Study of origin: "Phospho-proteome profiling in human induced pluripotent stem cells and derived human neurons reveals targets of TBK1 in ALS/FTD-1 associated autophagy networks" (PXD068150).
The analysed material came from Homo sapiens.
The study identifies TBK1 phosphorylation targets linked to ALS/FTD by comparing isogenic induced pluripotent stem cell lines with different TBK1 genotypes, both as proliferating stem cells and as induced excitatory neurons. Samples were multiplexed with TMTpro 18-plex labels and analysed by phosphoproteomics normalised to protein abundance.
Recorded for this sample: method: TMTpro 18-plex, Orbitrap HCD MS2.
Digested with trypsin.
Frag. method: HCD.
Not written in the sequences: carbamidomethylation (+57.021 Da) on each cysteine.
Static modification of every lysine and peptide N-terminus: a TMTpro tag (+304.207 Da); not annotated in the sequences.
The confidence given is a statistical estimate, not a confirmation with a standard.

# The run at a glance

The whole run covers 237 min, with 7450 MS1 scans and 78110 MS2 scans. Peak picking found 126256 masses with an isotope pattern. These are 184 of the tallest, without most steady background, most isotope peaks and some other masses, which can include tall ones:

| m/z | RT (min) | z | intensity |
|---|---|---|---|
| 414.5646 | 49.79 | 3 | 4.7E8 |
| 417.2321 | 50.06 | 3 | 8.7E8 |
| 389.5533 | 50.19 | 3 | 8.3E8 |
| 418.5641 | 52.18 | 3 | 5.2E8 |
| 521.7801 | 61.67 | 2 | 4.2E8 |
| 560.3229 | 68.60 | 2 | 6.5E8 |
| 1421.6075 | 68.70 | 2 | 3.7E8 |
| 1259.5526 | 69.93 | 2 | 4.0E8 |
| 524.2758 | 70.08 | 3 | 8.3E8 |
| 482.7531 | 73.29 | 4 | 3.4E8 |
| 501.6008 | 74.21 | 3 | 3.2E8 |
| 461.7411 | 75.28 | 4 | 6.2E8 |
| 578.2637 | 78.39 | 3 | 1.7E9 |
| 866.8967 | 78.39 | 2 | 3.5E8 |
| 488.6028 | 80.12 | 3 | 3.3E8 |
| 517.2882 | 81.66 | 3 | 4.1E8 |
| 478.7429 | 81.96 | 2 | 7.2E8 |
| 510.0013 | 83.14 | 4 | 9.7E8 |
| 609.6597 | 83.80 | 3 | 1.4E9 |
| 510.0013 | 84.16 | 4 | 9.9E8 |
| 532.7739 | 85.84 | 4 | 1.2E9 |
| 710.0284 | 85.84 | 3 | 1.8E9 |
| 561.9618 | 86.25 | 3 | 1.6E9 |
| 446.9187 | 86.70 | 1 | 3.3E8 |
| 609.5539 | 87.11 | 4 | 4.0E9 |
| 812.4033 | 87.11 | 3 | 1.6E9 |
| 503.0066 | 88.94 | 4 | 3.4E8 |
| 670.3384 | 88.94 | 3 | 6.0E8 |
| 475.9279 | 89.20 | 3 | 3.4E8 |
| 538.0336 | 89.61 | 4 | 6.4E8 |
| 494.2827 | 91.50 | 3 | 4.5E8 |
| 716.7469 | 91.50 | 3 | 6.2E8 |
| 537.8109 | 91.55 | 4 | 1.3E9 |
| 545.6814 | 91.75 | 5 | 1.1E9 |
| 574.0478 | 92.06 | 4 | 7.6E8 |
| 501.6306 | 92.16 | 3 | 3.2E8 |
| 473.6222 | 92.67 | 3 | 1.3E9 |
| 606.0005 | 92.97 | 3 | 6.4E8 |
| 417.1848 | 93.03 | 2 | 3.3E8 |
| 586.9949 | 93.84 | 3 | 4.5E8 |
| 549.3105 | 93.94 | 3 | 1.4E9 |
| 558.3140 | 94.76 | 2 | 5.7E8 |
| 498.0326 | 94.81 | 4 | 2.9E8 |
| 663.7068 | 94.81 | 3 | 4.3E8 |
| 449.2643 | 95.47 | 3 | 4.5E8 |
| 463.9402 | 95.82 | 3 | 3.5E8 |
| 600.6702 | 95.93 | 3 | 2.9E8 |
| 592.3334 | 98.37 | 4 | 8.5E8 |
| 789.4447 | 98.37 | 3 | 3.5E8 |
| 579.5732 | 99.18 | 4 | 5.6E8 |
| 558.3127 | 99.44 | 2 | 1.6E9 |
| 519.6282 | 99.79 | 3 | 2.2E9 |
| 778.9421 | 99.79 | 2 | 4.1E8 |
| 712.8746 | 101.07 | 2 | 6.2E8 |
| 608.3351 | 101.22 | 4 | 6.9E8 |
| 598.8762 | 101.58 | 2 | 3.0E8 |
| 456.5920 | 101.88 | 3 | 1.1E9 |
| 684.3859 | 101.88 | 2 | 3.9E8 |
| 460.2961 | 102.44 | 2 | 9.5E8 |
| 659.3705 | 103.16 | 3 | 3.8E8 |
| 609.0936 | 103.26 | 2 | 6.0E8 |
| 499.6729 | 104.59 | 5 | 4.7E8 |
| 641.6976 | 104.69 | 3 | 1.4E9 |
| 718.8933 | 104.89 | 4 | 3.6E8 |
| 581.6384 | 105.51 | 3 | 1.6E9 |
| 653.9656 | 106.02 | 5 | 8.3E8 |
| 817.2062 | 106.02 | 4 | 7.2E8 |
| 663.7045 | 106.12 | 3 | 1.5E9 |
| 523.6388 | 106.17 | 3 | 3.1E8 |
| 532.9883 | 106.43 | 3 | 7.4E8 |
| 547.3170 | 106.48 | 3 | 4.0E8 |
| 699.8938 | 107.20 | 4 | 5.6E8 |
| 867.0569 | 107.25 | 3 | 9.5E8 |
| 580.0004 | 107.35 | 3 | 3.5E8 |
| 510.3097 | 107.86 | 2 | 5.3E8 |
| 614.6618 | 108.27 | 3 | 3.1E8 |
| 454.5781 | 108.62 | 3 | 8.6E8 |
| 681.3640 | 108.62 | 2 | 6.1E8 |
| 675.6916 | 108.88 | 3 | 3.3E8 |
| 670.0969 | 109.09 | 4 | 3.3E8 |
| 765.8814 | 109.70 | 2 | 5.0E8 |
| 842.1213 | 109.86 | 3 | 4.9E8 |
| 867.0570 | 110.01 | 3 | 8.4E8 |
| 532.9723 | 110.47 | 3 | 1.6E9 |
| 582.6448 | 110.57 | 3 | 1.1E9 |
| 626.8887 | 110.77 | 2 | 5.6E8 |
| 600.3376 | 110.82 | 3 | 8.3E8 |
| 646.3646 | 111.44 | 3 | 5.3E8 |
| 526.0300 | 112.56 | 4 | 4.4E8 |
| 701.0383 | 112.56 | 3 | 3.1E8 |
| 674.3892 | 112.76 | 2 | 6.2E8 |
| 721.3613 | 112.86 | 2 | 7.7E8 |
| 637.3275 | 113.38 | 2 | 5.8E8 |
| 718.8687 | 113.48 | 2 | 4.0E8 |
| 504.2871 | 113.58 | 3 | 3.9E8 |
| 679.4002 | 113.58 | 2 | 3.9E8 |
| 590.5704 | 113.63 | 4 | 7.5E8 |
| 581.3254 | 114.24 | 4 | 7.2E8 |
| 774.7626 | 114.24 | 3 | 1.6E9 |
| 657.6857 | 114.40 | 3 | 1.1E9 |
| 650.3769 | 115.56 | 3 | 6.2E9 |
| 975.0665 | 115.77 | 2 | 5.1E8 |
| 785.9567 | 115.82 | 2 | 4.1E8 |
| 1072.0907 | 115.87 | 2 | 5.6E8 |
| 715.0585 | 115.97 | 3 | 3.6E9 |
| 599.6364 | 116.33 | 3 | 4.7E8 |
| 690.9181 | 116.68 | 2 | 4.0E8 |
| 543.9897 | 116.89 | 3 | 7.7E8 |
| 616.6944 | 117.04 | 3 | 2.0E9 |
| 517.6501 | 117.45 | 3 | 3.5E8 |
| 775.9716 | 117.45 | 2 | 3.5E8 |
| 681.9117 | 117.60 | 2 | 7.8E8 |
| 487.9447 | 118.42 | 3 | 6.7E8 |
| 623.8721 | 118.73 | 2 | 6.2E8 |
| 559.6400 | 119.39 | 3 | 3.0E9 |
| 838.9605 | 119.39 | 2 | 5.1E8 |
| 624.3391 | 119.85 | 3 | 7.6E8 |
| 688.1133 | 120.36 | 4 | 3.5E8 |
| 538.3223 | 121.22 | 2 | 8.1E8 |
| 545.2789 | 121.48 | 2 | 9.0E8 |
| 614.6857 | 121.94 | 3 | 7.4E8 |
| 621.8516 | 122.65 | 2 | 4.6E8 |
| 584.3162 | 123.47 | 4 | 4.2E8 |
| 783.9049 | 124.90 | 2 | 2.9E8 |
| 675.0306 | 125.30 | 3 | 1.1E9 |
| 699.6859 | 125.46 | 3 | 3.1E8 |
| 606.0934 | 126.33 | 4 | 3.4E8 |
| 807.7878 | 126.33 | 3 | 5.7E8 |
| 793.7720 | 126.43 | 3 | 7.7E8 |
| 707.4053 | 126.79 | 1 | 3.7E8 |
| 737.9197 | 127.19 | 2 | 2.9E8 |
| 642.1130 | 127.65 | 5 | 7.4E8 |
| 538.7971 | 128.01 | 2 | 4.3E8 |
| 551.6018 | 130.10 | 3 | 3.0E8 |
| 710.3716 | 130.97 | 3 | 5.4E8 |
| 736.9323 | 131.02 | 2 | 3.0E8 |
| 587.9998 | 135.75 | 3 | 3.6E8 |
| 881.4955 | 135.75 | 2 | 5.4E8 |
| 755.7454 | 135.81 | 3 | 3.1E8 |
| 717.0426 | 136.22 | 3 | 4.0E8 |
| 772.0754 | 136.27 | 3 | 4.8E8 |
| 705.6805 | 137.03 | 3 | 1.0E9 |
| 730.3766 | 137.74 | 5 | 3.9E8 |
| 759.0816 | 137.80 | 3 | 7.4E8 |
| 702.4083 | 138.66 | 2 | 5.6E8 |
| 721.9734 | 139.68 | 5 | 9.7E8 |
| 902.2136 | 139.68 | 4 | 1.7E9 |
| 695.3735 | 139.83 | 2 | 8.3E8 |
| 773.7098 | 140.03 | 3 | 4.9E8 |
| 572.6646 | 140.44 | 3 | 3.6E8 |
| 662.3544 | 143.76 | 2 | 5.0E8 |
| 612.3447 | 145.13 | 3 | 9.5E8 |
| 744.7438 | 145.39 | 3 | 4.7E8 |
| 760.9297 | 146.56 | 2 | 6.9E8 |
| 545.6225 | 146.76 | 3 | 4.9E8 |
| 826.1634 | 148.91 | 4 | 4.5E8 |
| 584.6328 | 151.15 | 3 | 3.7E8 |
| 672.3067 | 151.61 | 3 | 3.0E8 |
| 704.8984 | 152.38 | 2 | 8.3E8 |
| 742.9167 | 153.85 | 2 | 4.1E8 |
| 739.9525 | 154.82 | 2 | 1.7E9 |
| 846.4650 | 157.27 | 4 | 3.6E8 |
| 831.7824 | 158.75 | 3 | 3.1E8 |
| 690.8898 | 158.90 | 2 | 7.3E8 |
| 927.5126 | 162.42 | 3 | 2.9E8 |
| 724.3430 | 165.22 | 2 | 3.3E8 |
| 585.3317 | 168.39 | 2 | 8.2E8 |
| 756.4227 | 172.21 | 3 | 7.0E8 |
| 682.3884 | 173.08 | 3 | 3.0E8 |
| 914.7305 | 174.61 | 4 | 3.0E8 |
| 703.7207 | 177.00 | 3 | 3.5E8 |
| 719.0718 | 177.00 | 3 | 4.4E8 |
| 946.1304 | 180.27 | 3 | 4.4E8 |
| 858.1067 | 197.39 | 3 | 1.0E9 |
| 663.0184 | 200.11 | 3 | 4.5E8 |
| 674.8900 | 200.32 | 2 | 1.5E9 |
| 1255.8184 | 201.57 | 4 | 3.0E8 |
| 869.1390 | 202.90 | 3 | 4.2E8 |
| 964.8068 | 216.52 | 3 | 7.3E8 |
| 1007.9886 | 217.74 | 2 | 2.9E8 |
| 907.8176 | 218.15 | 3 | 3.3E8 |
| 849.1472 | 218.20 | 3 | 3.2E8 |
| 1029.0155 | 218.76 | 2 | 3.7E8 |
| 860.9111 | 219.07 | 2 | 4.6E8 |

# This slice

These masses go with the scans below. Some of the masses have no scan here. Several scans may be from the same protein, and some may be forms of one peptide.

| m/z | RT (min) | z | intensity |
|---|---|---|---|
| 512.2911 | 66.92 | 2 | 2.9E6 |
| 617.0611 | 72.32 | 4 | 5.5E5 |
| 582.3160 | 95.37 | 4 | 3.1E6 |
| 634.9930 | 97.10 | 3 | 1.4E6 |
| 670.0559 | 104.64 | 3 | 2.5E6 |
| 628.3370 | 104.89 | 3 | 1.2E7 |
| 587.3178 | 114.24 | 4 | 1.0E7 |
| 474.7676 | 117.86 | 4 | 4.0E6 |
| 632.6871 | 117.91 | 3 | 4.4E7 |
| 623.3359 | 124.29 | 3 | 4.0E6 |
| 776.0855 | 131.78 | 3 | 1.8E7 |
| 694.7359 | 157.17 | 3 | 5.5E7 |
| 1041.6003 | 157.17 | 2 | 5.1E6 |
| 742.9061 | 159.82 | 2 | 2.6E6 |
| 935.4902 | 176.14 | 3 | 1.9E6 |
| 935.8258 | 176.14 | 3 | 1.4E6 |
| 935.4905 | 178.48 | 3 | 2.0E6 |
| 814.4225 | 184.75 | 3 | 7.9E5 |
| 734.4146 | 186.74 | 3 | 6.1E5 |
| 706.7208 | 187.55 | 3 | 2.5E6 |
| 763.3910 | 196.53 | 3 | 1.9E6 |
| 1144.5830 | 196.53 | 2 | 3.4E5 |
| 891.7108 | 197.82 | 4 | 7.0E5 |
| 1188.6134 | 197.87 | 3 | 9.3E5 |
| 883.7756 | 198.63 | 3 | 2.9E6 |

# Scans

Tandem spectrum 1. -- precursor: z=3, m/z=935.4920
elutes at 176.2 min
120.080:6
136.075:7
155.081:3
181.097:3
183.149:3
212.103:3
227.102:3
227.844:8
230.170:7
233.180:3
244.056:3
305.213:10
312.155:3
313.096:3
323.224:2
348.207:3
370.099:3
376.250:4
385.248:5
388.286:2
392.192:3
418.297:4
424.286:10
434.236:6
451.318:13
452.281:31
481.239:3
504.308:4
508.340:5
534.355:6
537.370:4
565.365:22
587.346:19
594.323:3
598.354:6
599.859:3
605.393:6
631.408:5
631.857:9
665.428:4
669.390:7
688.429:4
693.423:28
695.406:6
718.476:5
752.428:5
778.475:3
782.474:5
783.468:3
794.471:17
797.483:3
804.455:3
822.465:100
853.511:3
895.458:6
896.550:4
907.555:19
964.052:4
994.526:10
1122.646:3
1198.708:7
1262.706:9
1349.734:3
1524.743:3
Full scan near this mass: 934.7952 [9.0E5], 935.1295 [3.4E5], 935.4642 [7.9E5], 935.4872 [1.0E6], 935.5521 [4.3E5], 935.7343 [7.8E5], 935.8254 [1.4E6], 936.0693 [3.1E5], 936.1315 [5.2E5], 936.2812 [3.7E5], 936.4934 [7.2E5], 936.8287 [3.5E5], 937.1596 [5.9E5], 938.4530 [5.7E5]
Suggested sequence: AQT[Phospho]PIVCTSLSPGGPTALAM[Oxidation]K - 0.99
Marked peaks: 212.103 internal PGG, 305.213 intact tag, 376.250 b1, 451.318 y1, 481.239 internal PGGPTA, 504.308 b2, 534.355 y2-CH4SO, 587.346 b3-H3PO4, 598.354 y2, 599.859 y10-CH4SO++, 605.393 y3-CH4SO, 631.857 y10++, 669.390 y3, 718.476 y4-CH4SO, 782.474 y4, 797.483 b5-H3PO4, 853.511 y5, 895.458 b5, 896.550 b6-H3PO4, 994.526 b6, 1198.708 y10-CH4SO, 1262.706 y10, 1349.734 y11, 1524.743 b11-H2O

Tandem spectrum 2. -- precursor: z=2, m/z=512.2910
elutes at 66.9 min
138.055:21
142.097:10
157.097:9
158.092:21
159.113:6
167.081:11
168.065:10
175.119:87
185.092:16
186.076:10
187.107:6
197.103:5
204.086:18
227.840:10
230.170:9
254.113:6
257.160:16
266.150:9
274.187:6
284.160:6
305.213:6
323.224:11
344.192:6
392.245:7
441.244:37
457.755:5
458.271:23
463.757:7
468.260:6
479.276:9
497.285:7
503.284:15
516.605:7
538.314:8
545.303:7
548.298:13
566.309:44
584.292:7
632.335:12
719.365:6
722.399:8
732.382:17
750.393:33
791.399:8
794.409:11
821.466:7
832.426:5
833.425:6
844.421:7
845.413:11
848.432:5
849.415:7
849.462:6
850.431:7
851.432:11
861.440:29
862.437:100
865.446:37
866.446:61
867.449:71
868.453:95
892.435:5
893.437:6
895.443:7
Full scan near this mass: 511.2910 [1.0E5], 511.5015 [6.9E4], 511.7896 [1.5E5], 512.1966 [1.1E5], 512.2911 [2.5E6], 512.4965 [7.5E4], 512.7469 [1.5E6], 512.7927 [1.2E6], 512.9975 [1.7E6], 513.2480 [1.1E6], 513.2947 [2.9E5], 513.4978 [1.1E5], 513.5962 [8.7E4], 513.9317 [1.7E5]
Suggested sequence: SSSPSVR - 0.99
Marked peaks: 158.092 y1-NH3, 175.119 y1, 257.160 y2-NH3, 266.150 internal PSV-H2O, 274.187 y2, 284.160 internal PSV, 305.213 intact tag, 344.192 y3-NH3, 392.245 b1, 441.244 y4-NH3, 458.271 y4, 479.276 b2, 503.284 precursor-H2O++, 538.314 a3, 545.303 y5, 548.298 b3-H2O, 566.309 b3, 632.335 y6, 722.399 a5, 732.382 b5-H2O, 750.393 b5, 821.466 a6, 849.462 b6

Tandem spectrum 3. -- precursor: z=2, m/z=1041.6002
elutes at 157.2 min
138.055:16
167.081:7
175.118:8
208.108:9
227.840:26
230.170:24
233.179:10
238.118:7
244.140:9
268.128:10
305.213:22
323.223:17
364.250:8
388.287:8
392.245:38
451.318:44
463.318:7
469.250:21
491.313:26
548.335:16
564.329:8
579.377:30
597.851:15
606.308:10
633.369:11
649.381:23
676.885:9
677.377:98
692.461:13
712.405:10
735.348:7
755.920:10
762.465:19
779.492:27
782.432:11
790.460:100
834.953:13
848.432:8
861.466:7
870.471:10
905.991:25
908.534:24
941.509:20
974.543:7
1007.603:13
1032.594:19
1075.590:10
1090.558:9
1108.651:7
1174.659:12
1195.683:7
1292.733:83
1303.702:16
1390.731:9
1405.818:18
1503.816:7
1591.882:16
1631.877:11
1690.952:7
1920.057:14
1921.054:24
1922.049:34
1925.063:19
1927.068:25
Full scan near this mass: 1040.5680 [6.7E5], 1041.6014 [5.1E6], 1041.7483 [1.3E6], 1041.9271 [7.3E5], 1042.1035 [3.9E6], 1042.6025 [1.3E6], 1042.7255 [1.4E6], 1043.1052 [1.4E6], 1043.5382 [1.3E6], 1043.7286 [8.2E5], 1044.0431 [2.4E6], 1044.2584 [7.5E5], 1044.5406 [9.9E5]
Suggested sequence: SVGELPSTVESLQK - 0.99
Marked peaks: 305.213 intact tag, 364.250 a1, 392.245 b1, 451.318 y1, 463.318 a2, 491.313 b2, 548.335 b3, 579.377 y2, 649.381 a4, 677.377 b4, 692.461 y3, 762.465 y4-NH3, 779.492 y4, 790.460 b5, 908.534 y5, 974.543 b7, 1007.603 y6, 1032.594 precursor-H2O++, 1075.590 b8, 1108.651 y7, 1174.659 b9, 1195.683 y8, 1292.733 y9, 1303.702 b10, 1390.731 b11, 1405.818 y10, 1503.816 b12, 1591.882 y12, 1631.877 b13, 1690.952 y13

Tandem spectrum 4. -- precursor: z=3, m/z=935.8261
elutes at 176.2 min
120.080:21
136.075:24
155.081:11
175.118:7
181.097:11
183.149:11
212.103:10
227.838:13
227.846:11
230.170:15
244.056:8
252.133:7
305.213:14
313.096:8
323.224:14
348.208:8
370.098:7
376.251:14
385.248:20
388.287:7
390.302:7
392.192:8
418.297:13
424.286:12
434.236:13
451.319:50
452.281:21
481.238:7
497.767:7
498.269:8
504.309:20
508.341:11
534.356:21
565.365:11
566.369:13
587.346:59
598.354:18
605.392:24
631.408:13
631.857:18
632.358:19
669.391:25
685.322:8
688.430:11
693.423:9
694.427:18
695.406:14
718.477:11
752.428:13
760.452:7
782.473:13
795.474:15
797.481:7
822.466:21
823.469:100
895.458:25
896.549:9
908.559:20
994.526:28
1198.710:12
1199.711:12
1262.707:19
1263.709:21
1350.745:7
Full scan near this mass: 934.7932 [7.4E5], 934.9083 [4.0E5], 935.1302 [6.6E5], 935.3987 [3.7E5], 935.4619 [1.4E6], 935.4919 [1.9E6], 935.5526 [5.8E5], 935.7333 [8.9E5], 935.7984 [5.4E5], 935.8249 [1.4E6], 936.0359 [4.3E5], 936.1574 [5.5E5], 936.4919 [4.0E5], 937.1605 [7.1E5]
Suggested sequence: AQT[Phospho]PIVCTSLSPGGPTALAM[Oxidation]K picked at isotope +1 - 0.99
Marked peaks: 212.103 internal PGG, 305.213 intact tag, 376.251 b1, 451.319 y1, 481.238 internal PGGPTA, 504.309 b2, 534.356 y2-CH4SO, 587.346 b3-H3PO4, 598.354 y2, 605.392 y3-CH4SO, 631.857 y10++, 632.358 y10++ isotope, 669.391 y3, 685.322 b3, 718.477 y4-CH4SO, 782.473 y4, 797.481 b5-H3PO4, 895.458 b5, 896.549 b6-H3PO4, 994.526 b6, 1198.710 y10-CH4SO, 1199.711 y10-CH4SO isotope, 1262.707 y10, 1263.709 y10 isotope

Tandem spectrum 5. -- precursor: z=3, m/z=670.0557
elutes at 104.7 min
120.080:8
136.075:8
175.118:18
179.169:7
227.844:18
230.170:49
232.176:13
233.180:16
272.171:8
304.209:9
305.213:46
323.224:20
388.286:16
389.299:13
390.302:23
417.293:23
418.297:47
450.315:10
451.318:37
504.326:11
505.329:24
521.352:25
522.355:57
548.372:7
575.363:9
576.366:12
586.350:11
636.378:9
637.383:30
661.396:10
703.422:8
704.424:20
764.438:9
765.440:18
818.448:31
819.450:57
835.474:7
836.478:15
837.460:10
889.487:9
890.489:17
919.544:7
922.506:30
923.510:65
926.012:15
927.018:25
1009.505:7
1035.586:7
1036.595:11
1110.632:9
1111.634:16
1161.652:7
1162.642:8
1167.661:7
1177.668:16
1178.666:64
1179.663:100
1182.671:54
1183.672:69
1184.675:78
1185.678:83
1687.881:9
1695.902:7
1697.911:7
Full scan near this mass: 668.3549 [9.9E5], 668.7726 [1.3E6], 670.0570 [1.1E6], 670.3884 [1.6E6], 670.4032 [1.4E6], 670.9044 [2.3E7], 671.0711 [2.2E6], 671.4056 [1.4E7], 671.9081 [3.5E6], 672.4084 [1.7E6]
Suggested sequence: YKVGDQEEK - 0.30
Marked peaks: 136.075 immonium Y, 305.213 intact tag, 451.318 y1, 586.350 b5++, 819.450 y4-H2O, 837.460 y4, 1009.505 y6

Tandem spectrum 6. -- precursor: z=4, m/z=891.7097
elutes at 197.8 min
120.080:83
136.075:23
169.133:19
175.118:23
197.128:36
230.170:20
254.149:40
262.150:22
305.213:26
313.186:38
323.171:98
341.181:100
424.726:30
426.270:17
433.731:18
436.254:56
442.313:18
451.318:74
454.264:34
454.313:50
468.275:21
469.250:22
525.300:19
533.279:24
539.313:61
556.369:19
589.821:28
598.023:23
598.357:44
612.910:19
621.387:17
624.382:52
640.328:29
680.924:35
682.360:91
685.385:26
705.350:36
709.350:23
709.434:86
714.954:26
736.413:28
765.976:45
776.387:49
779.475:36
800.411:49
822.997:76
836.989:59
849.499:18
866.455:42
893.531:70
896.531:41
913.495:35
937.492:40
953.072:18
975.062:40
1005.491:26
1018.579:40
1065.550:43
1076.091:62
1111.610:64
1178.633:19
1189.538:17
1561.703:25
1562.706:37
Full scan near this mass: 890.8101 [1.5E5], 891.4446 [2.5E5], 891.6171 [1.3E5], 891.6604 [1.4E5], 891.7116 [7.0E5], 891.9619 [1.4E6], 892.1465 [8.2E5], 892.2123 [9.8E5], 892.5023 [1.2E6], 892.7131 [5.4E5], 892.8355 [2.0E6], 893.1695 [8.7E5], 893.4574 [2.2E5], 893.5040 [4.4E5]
Suggested sequence: GKIPENLGLNFISGDIS[Phospho]DTQASNELSR - 0.90
Marked peaks: 120.080 immonium F, 175.118 y1, 262.150 y2, 305.213 intact tag, 454.313 b3++, 624.382 b6++, 680.924 b7++, 705.350 y6, 709.434 b8++, 765.976 b9++, 776.387 y7, 822.997 b10++, 896.531 b11++, 953.072 b12++, 1005.491 y9, 1189.538 y11-H3PO4, 1561.703 y15-H3PO4, 1562.706 y15-H3PO4 isotope

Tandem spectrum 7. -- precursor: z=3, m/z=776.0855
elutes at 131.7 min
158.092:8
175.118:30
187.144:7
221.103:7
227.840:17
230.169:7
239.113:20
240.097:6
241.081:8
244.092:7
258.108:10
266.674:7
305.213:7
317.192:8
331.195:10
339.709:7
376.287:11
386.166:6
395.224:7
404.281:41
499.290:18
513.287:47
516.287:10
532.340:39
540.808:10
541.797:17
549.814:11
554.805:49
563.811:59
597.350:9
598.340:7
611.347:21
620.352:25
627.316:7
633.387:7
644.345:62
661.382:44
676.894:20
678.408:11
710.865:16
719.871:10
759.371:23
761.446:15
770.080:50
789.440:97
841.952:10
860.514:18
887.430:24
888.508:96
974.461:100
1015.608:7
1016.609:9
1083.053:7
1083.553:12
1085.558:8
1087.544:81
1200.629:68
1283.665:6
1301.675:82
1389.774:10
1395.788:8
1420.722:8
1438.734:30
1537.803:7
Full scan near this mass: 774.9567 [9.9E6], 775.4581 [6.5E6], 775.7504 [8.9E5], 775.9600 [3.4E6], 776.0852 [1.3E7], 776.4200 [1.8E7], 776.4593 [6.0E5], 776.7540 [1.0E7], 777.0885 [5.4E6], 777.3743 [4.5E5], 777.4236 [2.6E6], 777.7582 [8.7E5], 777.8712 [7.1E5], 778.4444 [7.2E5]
Suggested sequence: VQEQVHTLLSQDQAQAAR - 0.99
Marked peaks: 158.092 y1-NH3, 175.118 y1, 221.103 internal HT-H2O, 239.113 internal HT, 240.097 internal QE-H2O, 244.092 internal QD, 258.108 internal QE, 305.213 intact tag, 317.192 y3, 376.287 a1, 386.166 internal QEQ, 404.281 b1, 513.287 b6++, 516.287 y5, 532.340 b2, 554.805 b7-H2O++, 563.811 b7++, 611.347 b8-H2O++, 620.352 b8++, 627.316 y6-NH3, 633.387 a3, 644.345 y6, 661.382 b3, 676.894 b9++, 710.865 y13-H2O++, 719.871 y13++, 759.371 y7, 761.446 a4, 770.080 precursor-H2O+++, 789.440 b4, 841.952 b12++, 860.514 a5, 887.430 y8, 888.508 b5, 974.461 y9, 1087.544 y10, 1200.629 y11, 1283.665 y12-H2O, 1301.675 y12, 1420.722 y13-H2O, 1438.734 y13, 1537.803 y14

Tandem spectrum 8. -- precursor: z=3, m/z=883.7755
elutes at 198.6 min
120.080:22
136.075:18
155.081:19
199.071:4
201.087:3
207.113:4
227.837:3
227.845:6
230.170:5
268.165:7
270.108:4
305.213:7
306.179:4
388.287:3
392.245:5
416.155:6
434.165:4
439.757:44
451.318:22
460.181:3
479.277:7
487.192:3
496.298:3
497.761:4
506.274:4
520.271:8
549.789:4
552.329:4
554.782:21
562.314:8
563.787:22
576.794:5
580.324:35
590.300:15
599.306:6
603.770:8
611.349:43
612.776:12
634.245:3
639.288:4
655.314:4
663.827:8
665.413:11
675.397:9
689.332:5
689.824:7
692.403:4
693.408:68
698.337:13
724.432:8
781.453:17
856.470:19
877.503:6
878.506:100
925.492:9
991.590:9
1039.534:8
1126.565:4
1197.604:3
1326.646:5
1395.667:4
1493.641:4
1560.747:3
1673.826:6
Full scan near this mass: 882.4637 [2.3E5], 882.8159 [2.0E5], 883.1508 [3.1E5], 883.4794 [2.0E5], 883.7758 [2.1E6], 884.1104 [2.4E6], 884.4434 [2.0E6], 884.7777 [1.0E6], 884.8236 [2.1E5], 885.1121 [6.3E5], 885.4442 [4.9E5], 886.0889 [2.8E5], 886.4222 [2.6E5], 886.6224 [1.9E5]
Suggested sequence: SSTIYS[Phospho]NSAESFLPGICK - 0.98
Marked peaks: 120.080 immonium F, 136.075 immonium Y, 155.081 internal PG, 201.087 internal AE, 268.165 internal LPG, 305.213 intact tag, 306.179 y2++, 392.245 b1, 439.757 y5++, 451.318 y1, 479.277 b2, 496.298 y6++, 552.329 a3, 562.314 b3-H2O, 580.324 b3, 611.349 y2, 665.413 a4, 675.397 b4-H2O, 693.408 b4, 724.432 y3, 781.453 y4, 856.470 b5, 878.506 y5, 925.492 b6-H3PO4, 991.590 y6, 1039.534 b7-H3PO4, 1126.565 b8-H3PO4, 1197.604 b9-H3PO4, 1326.646 b10-H3PO4, 1493.641 b11-H2O, 1560.747 b12-H3PO4, 1673.826 b13-H3PO4

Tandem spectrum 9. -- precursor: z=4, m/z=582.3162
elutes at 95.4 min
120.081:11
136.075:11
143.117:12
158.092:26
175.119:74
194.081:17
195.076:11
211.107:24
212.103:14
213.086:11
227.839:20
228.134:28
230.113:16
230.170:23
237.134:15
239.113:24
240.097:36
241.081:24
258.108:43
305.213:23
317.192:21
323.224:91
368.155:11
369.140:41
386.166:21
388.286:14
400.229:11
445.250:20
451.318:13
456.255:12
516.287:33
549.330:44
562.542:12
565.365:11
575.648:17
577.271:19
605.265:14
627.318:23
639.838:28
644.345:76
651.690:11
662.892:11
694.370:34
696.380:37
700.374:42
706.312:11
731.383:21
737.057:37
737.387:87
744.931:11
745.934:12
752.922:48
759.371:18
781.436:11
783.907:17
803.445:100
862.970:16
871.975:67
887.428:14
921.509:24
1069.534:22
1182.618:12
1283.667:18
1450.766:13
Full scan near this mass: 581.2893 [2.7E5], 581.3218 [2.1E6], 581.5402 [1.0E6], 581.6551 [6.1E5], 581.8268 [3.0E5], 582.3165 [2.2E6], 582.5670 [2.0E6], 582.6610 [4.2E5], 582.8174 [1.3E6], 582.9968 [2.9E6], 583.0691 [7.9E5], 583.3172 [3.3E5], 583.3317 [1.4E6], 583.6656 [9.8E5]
The same neutral mass as scan 7, in a different charge state, but 36 min earlier. Recurring here: scan 7's y1, y3, y5, y6, y7 and y8.
Suggested sequence: VQEQVHTLLSQDQAQAAR - 0.90
Marked peaks: 158.092 y1-NH3, 175.119 y1, 305.213 intact tag, 317.192 y3, 368.155 internal QEQ-H2O, 386.166 internal QEQ, 445.250 y4, 516.287 y5, 627.318 y6-NH3, 644.345 y6, 759.371 y7, 887.428 y8, 1069.534 y10-H2O, 1182.618 y11-H2O, 1283.667 y12-H2O

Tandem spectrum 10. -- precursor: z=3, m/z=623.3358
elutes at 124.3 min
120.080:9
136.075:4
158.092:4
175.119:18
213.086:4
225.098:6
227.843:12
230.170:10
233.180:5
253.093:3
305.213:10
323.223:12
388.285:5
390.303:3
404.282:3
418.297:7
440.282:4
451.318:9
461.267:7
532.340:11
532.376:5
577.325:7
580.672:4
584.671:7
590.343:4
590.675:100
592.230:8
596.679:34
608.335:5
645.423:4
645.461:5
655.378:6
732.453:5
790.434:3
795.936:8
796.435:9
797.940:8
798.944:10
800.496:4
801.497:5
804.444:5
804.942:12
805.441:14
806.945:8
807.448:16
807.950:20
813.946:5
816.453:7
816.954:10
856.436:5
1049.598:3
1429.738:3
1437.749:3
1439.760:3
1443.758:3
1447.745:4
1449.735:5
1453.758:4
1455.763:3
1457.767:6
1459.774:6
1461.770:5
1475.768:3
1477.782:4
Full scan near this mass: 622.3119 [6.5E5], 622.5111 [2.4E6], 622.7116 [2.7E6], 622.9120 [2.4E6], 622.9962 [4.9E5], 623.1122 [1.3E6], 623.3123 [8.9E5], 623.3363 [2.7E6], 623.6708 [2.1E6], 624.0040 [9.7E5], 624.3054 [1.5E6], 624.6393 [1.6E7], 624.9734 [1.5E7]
Suggested sequence: SS[Phospho]FLANKQER - 0.45 or S[Phospho]SFLANKQER - 0.30
Marked peaks, taking the likeliest candidate: 120.080 immonium F, 158.092 y1-NH3, 175.119 y1, 305.213 intact tag, 461.267 b2-H3PO4, 590.675 precursor-H3PO4+++, 608.335 b3-H3PO4, 655.378 y8++, 1049.598 y6

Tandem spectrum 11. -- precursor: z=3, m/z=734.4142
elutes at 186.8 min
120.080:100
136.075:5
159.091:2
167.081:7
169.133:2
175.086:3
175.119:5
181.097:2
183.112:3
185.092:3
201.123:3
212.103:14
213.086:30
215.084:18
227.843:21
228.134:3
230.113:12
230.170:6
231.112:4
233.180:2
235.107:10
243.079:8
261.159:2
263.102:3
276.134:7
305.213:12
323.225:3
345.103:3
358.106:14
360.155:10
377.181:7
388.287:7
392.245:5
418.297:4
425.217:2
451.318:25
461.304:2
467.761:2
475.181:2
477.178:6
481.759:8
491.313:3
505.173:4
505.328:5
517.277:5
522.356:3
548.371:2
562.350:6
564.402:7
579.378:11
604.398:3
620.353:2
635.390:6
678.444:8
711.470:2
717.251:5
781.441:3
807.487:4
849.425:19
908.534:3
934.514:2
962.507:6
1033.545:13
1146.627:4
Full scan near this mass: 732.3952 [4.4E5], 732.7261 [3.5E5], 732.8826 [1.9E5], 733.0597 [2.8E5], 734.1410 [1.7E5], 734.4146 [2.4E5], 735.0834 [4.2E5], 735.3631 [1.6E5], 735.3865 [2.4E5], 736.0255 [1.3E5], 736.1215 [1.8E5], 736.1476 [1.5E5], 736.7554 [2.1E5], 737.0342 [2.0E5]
Suggested sequence: SIN[Deamidated]DNIAIFTEVQK - 0.85 or SINDN[Deamidated]IAIFTEVQK - 0.10
Marked peaks, taking the likeliest candidate: 120.080 immonium F, 228.134 internal NI, 261.159 internal IF, 305.213 intact tag, 345.103 internal N[Deamidated]DN, 392.245 b1, 451.318 y1, 505.328 b2, 562.350 y2-NH3, 579.378 y2, 620.353 b3, 678.444 y3, 807.487 y4, 849.425 b5, 908.534 y5, 934.514 a6, 962.507 b6, 1033.545 b7, 1146.627 b8

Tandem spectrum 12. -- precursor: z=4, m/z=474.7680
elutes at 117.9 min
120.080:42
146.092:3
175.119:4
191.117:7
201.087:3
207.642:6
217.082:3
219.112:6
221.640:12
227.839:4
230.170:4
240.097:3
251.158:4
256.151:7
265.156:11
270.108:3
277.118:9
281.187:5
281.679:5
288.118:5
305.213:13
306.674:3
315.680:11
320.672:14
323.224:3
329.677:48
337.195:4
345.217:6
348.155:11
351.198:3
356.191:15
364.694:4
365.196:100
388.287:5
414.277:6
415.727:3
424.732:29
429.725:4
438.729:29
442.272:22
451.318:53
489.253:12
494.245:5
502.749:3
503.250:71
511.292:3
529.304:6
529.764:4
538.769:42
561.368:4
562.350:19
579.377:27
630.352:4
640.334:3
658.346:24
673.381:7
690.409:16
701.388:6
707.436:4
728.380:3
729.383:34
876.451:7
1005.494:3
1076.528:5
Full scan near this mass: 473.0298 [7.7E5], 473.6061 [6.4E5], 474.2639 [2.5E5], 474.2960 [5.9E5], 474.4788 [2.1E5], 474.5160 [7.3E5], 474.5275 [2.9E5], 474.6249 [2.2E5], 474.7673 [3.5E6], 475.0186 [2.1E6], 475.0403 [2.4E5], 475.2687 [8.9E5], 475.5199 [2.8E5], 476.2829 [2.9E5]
Suggested sequence: HSEAFEALQQK - 0.99
Marked peaks: 120.080 immonium F, 191.117 internal AF-CO, 201.087 internal EA, 217.082 internal SE, 219.112 internal AF, 221.640 b1++, 256.151 b2-H2O++, 265.156 b2++, 270.108 internal SEA-H2O, 277.118 internal FE, 281.679 y2-NH3++, 288.118 internal SEA, 305.213 intact tag, 320.672 b3-H2O++, 329.677 b3++, 348.155 internal EAF, 356.191 b4-H2O++, 365.196 b4++, 414.277 a1, 429.725 b5-H2O++, 438.729 b5++, 442.272 b1, 451.318 y1, 494.245 b6-H2O++, 503.250 b6++, 511.292 b2-H2O, 529.304 b2, 529.764 b7-H2O++, 538.769 b7++, 561.368 y2-H2O, 562.350 y2-NH3, 579.377 y2, 630.352 a3, 640.334 b3-H2O, 658.346 b3, 690.409 y3-NH3, 701.388 a4, 707.436 y3, 729.383 b4, 876.451 b5, 1005.494 b6, 1076.528 b7

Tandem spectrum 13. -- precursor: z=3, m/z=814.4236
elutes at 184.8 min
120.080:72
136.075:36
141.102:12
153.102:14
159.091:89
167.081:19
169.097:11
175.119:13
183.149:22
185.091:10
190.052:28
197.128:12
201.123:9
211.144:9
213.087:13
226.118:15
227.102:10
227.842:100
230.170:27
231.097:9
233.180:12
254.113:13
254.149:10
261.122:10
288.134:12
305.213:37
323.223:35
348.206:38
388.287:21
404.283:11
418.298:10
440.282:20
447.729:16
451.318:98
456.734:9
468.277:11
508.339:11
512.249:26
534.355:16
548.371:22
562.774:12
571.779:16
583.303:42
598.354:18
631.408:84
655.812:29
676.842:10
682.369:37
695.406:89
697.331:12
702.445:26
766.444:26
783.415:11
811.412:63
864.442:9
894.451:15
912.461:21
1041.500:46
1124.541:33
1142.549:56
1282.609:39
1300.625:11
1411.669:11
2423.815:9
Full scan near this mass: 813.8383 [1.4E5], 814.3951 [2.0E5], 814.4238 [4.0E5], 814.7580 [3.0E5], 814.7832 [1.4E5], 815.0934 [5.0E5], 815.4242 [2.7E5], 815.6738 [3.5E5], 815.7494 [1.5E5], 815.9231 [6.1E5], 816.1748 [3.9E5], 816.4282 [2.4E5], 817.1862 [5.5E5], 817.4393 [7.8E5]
Suggested sequence: YDVETETWTFVAPM[Oxidation]K - 0.99
Marked peaks: 120.080 immonium F, 136.075 immonium Y, 141.102 internal AP-CO, 159.091 immonium W, 169.097 internal AP, 213.087 internal ET-H2O, 231.097 internal ET, 288.134 internal TW, 305.213 intact tag, 348.206 y3++, 440.282 a1, 451.318 y1, 468.277 b1, 534.355 y2-CH4SO, 583.303 b2, 598.354 y2, 631.408 y3-CH4SO, 682.369 b3, 695.406 y3, 702.445 y4-CH4SO, 766.444 y4, 783.415 a4, 811.412 b4, 894.451 b5-H2O, 912.461 b5, 1041.500 b6, 1124.541 b7-H2O, 1142.549 b7, 1411.669 b9-H2O

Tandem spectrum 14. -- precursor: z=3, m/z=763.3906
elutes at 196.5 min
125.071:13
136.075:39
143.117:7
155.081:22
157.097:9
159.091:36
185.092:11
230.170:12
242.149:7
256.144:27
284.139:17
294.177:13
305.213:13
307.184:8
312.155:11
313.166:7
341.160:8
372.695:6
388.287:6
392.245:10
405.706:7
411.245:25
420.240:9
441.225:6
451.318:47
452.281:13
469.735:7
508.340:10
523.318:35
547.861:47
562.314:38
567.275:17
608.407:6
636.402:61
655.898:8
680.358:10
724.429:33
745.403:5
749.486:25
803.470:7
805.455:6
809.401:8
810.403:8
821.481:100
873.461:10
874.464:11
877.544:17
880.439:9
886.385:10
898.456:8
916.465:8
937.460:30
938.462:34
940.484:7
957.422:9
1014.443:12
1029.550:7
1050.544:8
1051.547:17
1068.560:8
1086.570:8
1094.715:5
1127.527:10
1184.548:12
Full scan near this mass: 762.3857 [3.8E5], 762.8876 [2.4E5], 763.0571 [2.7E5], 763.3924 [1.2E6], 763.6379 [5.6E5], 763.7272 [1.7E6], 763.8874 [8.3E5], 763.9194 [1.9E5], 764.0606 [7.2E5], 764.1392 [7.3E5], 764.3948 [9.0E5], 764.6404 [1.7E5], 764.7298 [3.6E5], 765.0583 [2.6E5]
Suggested sequence: STS[Phospho]PEAGLGPWPSWK - 0.85 or ST[Phospho]SPEAGLGPWPSWK - 0.10
Marked peaks, taking the likeliest candidate: 159.091 immonium W, 242.149 internal AGL, 305.213 intact tag, 341.160 internal GPW, 392.245 b1, 411.245 y4++, 451.318 y1, 562.314 b3-H3PO4, 724.429 y3, 803.470 y4-H2O, 821.481 y4, 886.385 b5, 916.465 b7-H3PO4, 957.422 b6, 1014.443 b7, 1029.550 b8-H3PO4, 1086.570 b9-H3PO4, 1127.527 b8, 1184.548 b9

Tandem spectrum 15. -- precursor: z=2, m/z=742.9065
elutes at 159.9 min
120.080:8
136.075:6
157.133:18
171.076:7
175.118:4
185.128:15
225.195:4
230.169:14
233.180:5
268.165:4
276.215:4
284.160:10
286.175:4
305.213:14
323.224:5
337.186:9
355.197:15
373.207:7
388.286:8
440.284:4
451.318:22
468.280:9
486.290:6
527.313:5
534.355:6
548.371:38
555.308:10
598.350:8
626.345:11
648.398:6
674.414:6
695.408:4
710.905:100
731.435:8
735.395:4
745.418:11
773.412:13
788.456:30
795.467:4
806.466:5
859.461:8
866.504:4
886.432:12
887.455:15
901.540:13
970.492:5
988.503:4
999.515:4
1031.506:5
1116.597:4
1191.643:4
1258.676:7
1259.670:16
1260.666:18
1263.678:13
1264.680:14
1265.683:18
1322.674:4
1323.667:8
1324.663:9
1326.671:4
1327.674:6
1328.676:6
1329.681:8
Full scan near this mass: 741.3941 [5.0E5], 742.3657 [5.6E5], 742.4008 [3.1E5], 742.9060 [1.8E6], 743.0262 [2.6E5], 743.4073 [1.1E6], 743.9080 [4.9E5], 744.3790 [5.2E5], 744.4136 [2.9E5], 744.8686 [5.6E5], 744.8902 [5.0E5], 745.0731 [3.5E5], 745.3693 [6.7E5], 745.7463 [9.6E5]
Suggested sequence: YSANFM[Oxidation]K - 0.99
Marked peaks: 120.080 immonium F, 136.075 immonium Y, 305.213 intact tag, 440.284 a1, 451.318 y1, 468.280 b1, 527.313 a2, 534.355 y2-CH4SO, 555.308 b2, 598.350 y2, 626.345 b3, 710.905 precursor-CH4SO++, 745.418 y3, 795.467 y4-CH4SO, 859.461 y4, 866.504 y5-CH4SO, 887.455 b5, 970.492 b6-CH4SO, 999.515 y6-H2O

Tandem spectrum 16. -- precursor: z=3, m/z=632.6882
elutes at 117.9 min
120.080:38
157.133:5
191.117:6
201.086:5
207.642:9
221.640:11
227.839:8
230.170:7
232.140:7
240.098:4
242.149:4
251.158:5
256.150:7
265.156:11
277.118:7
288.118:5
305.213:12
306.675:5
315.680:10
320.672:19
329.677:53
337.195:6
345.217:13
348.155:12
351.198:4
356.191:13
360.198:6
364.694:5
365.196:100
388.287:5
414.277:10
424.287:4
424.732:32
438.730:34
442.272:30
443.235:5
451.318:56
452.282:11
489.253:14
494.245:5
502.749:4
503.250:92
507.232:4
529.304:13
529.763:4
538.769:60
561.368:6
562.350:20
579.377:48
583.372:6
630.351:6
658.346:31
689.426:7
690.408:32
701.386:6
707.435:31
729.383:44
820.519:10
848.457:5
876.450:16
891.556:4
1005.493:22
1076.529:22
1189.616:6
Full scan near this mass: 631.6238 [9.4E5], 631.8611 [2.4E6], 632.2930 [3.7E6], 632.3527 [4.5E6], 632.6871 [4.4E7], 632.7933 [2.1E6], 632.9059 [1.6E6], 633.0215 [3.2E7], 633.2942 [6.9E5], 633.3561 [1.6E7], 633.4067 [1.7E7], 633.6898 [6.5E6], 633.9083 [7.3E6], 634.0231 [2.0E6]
The same neutral mass as scan 12, in a different charge state and at about the same time. Recurring here: that scan's b5++, b6, b6++, b7, b7++, y1, y2 and y3.
Suggested sequence: HSEAFEALQQK - 0.99
Marked peaks: 120.080 immonium F, 201.086 internal EA, 221.640 b1++, 242.149 internal LQ, 256.150 b2-H2O++, 265.156 b2++, 277.118 internal FE, 288.118 internal SEA, 305.213 intact tag, 320.672 b3-H2O++, 329.677 b3++, 348.155 internal EAF, 356.191 b4-H2O++, 365.196 b4++, 414.277 a1, 438.730 b5++, 442.272 b1, 451.318 y1, 494.245 b6-H2O++, 503.250 b6++, 529.304 b2, 529.763 b7-H2O++, 538.769 b7++, 561.368 y2-H2O, 562.350 y2-NH3, 579.377 y2, 630.351 a3, 658.346 b3, 689.426 y3-H2O, 690.408 y3-NH3, 701.386 a4, 707.435 y3, 729.383 b4, 820.519 y4, 848.457 a5, 876.450 b5, 891.556 y5, 1005.493 b6, 1076.529 b7, 1189.616 b8

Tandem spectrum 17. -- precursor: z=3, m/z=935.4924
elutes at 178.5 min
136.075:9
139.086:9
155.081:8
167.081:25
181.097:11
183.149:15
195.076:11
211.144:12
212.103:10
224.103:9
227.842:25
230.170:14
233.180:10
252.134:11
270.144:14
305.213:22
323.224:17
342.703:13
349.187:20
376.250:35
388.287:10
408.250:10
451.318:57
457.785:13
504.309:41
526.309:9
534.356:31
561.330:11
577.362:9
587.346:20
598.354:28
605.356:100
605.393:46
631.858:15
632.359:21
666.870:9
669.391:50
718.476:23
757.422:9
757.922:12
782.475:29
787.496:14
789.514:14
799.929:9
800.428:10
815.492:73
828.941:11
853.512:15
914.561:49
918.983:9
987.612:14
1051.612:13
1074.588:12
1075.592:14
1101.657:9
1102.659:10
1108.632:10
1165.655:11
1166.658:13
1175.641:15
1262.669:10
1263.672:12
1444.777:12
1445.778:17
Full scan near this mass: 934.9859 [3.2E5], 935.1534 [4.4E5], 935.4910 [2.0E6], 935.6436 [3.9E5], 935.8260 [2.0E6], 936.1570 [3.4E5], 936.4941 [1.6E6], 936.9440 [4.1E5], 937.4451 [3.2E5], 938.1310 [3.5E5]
The same precursor as scan 1, but 2 min later. A modification may sit on another residue here, which would move the fragments between the two sites. Shared peaks include scan 1's b1, b2, y1, y2, y3, y4, y5 and y10++.
Suggested sequence: AQTPIVCTSLS[Phospho]PGGPTALAM[Oxidation]K - 0.95
Marked peaks: 155.081 internal PG, 183.149 internal PI-CO, 211.144 internal PI, 212.103 internal PGG, 252.134 internal PTA-H2O, 270.144 internal PTA, 305.213 intact tag, 376.250 b1, 451.318 y1, 504.309 b2, 526.309 y7++, 534.356 y2-CH4SO, 577.362 a3, 587.346 b3-H2O, 598.354 y2, 605.356 b3, 605.393 y3-CH4SO, 631.858 y10++, 632.359 y10++ isotope, 669.391 y3, 718.476 y4-CH4SO, 782.475 y4, 787.496 a5, 789.514 y5-CH4SO, 815.492 b5, 853.512 y5, 914.561 b6, 987.612 y7-CH4SO, 1051.612 y7, 1074.588 b7, 1075.592 b7 isotope, 1101.657 y9-CH4SO, 1102.659 y9-CH4SO isotope, 1108.632 y8, 1165.655 y9, 1166.658 y9 isotope, 1175.641 b8, 1262.669 b9, 1263.672 b9 isotope, 1444.777 b11-H3PO4, 1445.778 b11-H3PO4 isotope

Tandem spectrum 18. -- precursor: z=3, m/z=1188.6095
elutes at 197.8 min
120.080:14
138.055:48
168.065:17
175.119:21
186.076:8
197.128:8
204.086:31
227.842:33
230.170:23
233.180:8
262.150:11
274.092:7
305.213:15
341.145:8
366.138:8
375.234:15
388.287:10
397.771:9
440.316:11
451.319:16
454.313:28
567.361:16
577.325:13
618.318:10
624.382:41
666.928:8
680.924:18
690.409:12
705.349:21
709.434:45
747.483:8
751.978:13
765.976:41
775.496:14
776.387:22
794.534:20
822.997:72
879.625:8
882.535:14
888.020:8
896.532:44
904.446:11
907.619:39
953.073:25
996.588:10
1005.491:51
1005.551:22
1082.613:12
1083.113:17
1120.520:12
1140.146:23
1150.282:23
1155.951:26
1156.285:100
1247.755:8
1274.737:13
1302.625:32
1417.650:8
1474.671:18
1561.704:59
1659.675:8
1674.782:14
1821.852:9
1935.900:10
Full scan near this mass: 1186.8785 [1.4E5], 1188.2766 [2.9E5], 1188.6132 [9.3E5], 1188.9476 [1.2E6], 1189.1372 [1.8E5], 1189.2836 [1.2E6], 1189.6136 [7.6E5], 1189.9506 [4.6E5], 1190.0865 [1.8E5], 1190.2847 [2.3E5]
Same neutral mass as scan 6, in a different charge state and at about the same time. The peaks in common include that scan's b10++, b11++, b12++, y1, y2, y6, y7 and y9.
Suggested sequence: GKIPENLGLNFISGDIS[Phospho]DTQASNELSR - 0.99
Marked peaks: 120.080 immonium F, 175.119 y1, 262.150 y2, 305.213 intact tag, 341.145 internal PEN, 375.234 y3, 397.771 b2++, 454.313 b3++, 567.361 b5++, 618.318 y5, 624.382 b6++, 680.924 b7++, 705.349 y6, 709.434 b8++, 765.976 b9++, 776.387 y7, 794.534 b2, 822.997 b10++, 879.625 a3, 888.020 b11-NH3++, 896.532 b11++, 904.446 y8, 907.619 b3, 953.073 b12++, 996.588 b13++, 1005.491 y9, 1082.613 b15++, 1083.113 b15++ isotope, 1120.520 y10, 1155.951 precursor-H3PO4+++, 1156.285 precursor-H3PO4+++ isotope, 1247.755 b6, 1302.625 y12-H3PO4, 1417.650 y13-H3PO4, 1474.671 y14-H3PO4, 1561.704 y15-H3PO4, 1659.675 y15, 1674.782 y16-H3PO4, 1821.852 y17-H3PO4, 1935.900 y18-H3PO4

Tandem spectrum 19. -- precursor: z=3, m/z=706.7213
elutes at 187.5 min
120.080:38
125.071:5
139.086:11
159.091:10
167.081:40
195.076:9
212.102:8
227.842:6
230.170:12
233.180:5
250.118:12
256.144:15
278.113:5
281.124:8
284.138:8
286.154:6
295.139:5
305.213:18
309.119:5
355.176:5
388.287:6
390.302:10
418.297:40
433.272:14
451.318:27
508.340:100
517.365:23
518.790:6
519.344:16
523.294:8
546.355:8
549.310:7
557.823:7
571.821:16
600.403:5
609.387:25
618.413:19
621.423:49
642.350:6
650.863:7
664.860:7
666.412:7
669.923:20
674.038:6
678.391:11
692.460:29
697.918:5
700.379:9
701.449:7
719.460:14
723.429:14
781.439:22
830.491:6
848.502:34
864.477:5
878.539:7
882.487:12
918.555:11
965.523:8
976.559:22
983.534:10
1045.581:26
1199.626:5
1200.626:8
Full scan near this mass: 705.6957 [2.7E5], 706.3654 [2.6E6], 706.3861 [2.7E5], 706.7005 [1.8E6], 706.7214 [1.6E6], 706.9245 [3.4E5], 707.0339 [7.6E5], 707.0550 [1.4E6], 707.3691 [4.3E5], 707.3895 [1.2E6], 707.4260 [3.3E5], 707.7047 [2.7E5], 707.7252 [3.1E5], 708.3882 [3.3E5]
Suggested sequence: LVTTEQS[Phospho]PWALGK - 0.99
Marked peaks: 159.091 immonium W, 256.144 internal PW-CO, 284.138 internal PW, 305.213 intact tag, 355.176 internal PWA, 390.302 a1, 418.297 b1, 451.318 y1, 508.340 y2, 517.365 b2, 600.403 b3-H2O, 618.413 b3, 621.423 y3, 692.460 y4, 701.449 b4-H2O, 719.460 b4, 830.491 b5-H2O, 848.502 b5, 878.539 y5, 976.559 b6, 1045.581 b7-H3PO4

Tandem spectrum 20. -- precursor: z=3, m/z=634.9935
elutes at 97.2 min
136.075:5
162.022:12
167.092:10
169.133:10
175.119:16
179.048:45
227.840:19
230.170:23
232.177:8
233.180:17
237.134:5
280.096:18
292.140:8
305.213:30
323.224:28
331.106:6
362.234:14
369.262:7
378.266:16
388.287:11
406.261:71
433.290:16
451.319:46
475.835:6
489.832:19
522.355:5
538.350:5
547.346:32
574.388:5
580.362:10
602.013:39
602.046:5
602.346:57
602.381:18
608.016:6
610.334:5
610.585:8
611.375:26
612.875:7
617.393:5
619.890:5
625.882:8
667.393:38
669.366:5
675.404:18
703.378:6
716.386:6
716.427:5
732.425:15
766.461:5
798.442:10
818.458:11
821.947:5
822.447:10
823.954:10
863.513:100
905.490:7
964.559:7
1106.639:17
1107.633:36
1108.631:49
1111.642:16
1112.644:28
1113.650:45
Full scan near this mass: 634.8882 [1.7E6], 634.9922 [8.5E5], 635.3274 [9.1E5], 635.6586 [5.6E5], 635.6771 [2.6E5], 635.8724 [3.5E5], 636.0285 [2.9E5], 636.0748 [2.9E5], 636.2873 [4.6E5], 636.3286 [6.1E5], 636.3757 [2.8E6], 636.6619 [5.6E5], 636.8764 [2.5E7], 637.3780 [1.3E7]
Suggested sequence: KQIDQQNCTC - 0.99
Marked peaks: 179.048 y1, 280.096 y2, 305.213 intact tag, 369.262 b1++, 433.290 b2++, 489.832 b3++, 547.346 b4++, 611.375 b5++, 675.404 b6++, 732.425 b7++

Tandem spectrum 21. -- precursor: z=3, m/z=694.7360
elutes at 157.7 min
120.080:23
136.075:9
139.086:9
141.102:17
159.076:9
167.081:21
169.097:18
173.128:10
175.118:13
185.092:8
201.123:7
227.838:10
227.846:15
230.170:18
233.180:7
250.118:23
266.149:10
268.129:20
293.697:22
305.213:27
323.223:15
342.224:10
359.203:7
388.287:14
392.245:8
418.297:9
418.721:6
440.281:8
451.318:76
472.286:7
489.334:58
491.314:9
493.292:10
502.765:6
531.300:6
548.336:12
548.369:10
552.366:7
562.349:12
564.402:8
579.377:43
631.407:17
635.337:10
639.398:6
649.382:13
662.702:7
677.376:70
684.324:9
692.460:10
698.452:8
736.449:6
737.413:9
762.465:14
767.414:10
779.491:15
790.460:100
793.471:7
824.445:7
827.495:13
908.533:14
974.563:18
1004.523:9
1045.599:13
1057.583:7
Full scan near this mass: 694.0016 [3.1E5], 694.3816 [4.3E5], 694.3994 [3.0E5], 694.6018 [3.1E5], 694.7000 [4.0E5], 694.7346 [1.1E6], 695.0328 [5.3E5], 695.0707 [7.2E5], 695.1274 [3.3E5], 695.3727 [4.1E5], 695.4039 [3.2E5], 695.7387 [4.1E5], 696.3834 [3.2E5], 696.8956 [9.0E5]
Same neutral mass as scan 3, in a different charge state and at about the same time. Shared peaks include that scan's b3, b4, b5, y1, y2, y3, y4 and y5.
Suggested sequence: SVGELPSTVESLQK - 0.99
Marked peaks: 305.213 intact tag, 392.245 b1, 451.318 y1, 491.314 b2, 531.300 y12+++, 548.336 b3, 562.349 y2-NH3, 579.377 y2, 649.382 a4, 677.376 b4, 692.460 y3, 762.465 y4-NH3, 779.491 y4, 790.460 b5, 908.533 y5, 1057.583 b8-H2O

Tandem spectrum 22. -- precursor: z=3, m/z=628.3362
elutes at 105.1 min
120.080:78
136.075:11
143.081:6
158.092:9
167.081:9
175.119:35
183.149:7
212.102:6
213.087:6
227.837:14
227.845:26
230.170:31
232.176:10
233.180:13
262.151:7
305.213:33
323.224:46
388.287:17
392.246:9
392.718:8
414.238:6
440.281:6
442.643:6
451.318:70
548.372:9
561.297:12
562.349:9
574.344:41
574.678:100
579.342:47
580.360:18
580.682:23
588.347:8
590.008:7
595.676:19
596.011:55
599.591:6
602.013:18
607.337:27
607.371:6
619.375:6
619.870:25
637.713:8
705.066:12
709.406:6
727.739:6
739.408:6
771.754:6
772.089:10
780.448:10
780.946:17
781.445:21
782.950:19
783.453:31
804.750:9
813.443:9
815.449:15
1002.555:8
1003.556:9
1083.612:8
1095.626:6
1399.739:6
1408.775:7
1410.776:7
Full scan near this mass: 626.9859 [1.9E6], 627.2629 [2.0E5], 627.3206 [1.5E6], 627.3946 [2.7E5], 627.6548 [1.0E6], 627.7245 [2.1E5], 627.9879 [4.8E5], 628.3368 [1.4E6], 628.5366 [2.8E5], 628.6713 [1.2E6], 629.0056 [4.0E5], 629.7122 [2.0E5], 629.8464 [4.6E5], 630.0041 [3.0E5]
Suggested sequence: SIS[Phospho]M[Oxidation]KAPTTSR - 0.65
Marked peaks: 158.092 y1-NH3, 175.119 y1, 262.151 y2, 305.213 intact tag, 392.246 b1, 561.297 y5, 574.344 b3-H3PO4, 595.676 precursor-H3PO4+++

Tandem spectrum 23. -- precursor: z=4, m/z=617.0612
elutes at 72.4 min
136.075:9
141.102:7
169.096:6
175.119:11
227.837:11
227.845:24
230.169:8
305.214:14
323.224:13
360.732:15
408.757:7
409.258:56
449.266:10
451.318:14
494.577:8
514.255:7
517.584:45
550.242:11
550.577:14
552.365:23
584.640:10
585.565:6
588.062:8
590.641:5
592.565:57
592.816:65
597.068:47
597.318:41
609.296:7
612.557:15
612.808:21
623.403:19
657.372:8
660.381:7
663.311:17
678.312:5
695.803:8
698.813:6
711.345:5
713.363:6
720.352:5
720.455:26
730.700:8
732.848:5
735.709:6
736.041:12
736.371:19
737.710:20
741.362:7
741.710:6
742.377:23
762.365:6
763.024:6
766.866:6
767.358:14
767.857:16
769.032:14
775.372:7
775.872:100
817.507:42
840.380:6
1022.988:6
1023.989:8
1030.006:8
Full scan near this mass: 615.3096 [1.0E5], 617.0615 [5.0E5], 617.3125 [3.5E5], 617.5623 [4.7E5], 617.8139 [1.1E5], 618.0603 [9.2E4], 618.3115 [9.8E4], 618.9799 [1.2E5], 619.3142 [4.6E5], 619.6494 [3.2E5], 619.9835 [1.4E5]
Suggested sequence: GSCSSGNSQRRS[Phospho]PPATK - 0.98
Marked peaks: 141.102 internal PA-CO, 169.096 internal PA, 305.214 intact tag, 360.732 y4++, 409.258 y5++, 449.266 b2, 451.318 y1, 494.577 b11+++, 550.242 b12+++, 550.577 b12+++ isotope, 552.365 y2, 590.641 y13+++, 592.565 precursor-H3PO4++++, 592.816 precursor-H3PO4++++ isotope, 609.296 b3, 612.557 precursor-H2O++++, 612.808 precursor-NH3++++, 623.403 y3, 663.311 b10++, 678.312 b4-H2O, 720.455 y4, 732.848 b11-NH3++, 741.362 b11++, 775.872 b12-H3PO4++, 817.507 y5, 840.380 b6

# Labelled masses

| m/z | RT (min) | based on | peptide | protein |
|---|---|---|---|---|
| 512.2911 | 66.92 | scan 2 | SSSPSVR | NSD1 (or a close relative) |
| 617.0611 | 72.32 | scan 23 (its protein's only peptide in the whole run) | GSCSSGNSQRRS[Phospho]PPATK | ZRANB1 (rests on one peptide) |
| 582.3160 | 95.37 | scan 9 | VQEQVHTLLSQDQAQAAR | CKAP4 |
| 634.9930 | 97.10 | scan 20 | KQIDQQNCTC | KEAP1 |
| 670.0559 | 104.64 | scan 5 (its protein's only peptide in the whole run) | YKVGDQEEK (only a guess) | PRMT6, if the peptide is right (rests on one peptide) |
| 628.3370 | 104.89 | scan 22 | SIS[Phospho]M[Oxidation]KAPTTSR (uncertain) | USP43, if the peptide is right |
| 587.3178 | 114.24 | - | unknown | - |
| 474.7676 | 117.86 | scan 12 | HSEAFEALQQK | CKAP4 |
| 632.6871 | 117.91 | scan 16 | HSEAFEALQQK | CKAP4 |
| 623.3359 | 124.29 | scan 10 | SS[Phospho]FLANKQER (only a guess) | KIF14, if the peptide is right |
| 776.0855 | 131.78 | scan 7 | VQEQVHTLLSQDQAQAAR | CKAP4 |
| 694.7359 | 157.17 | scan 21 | SVGELPSTVESLQK | CKAP4 |
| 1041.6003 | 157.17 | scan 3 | SVGELPSTVESLQK | CKAP4 |
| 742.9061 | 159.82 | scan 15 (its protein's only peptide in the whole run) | YSANFM[Oxidation]K | ZNF548 (rests on one peptide) |
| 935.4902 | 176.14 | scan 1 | AQT[Phospho]PIVCTSLSPGGPTALAM[Oxidation]K | NSD1 |
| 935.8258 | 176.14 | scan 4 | AQT[Phospho]PIVCTSLSPGGPTALAM[Oxidation]K picked at isotope +1 | NSD1 |
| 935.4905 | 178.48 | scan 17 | AQTPIVCTSLS[Phospho]PGGPTALAM[Oxidation]K | NSD1 |
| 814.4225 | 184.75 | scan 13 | YDVETETWTFVAPM[Oxidation]K | KEAP1 |
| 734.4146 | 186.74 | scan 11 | SIN[Deamidated]DNIAIFTEVQK (site uncertain) | CKAP4 |
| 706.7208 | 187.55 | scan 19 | LVTTEQS[Phospho]PWALGK | NSD1 |
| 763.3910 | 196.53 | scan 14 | STS[Phospho]PEAGLGPWPSWK (site uncertain) | USP43 |
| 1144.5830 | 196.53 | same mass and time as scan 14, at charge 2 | STS[Phospho]PEAGLGPWPSWK (site uncertain) | USP43 |
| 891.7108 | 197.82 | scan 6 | GKIPENLGLNFISGDIS[Phospho]DTQASNELSR | NSD1 |
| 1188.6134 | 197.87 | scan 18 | GKIPENLGLNFISGDIS[Phospho]DTQASNELSR | NSD1 |
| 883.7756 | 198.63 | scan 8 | SSTIYS[Phospho]NSAESFLPGICK | KIF14 |

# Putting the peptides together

- Scans 1, 2, 4, 6, 17, 18 and 19: 4 peptides of Histone-lysine N-methyltransferase, H3 lysine-36 specific (NSD1, Q96L73). These scans cover residues 107-127, 527-553, 2340-2346 and 2617-2629 of its 2696 residues. 1 of the peptides could also come from a close relative.
- Scans 3, 7, 9, 11, 12, 16 and 21: 4 peptides of Cytoskeleton-associated protein 4 (CKAP4, Q07065). These scans cover residues 247-260, 395-405 and 492-523 of its 602 residues.
- Scans 13 and 20: 2 peptides of Kelch-like ECH-associated protein 1 (KEAP1, Q14145). These scans cover residues 537-551 and 615-624 of its 624 residues.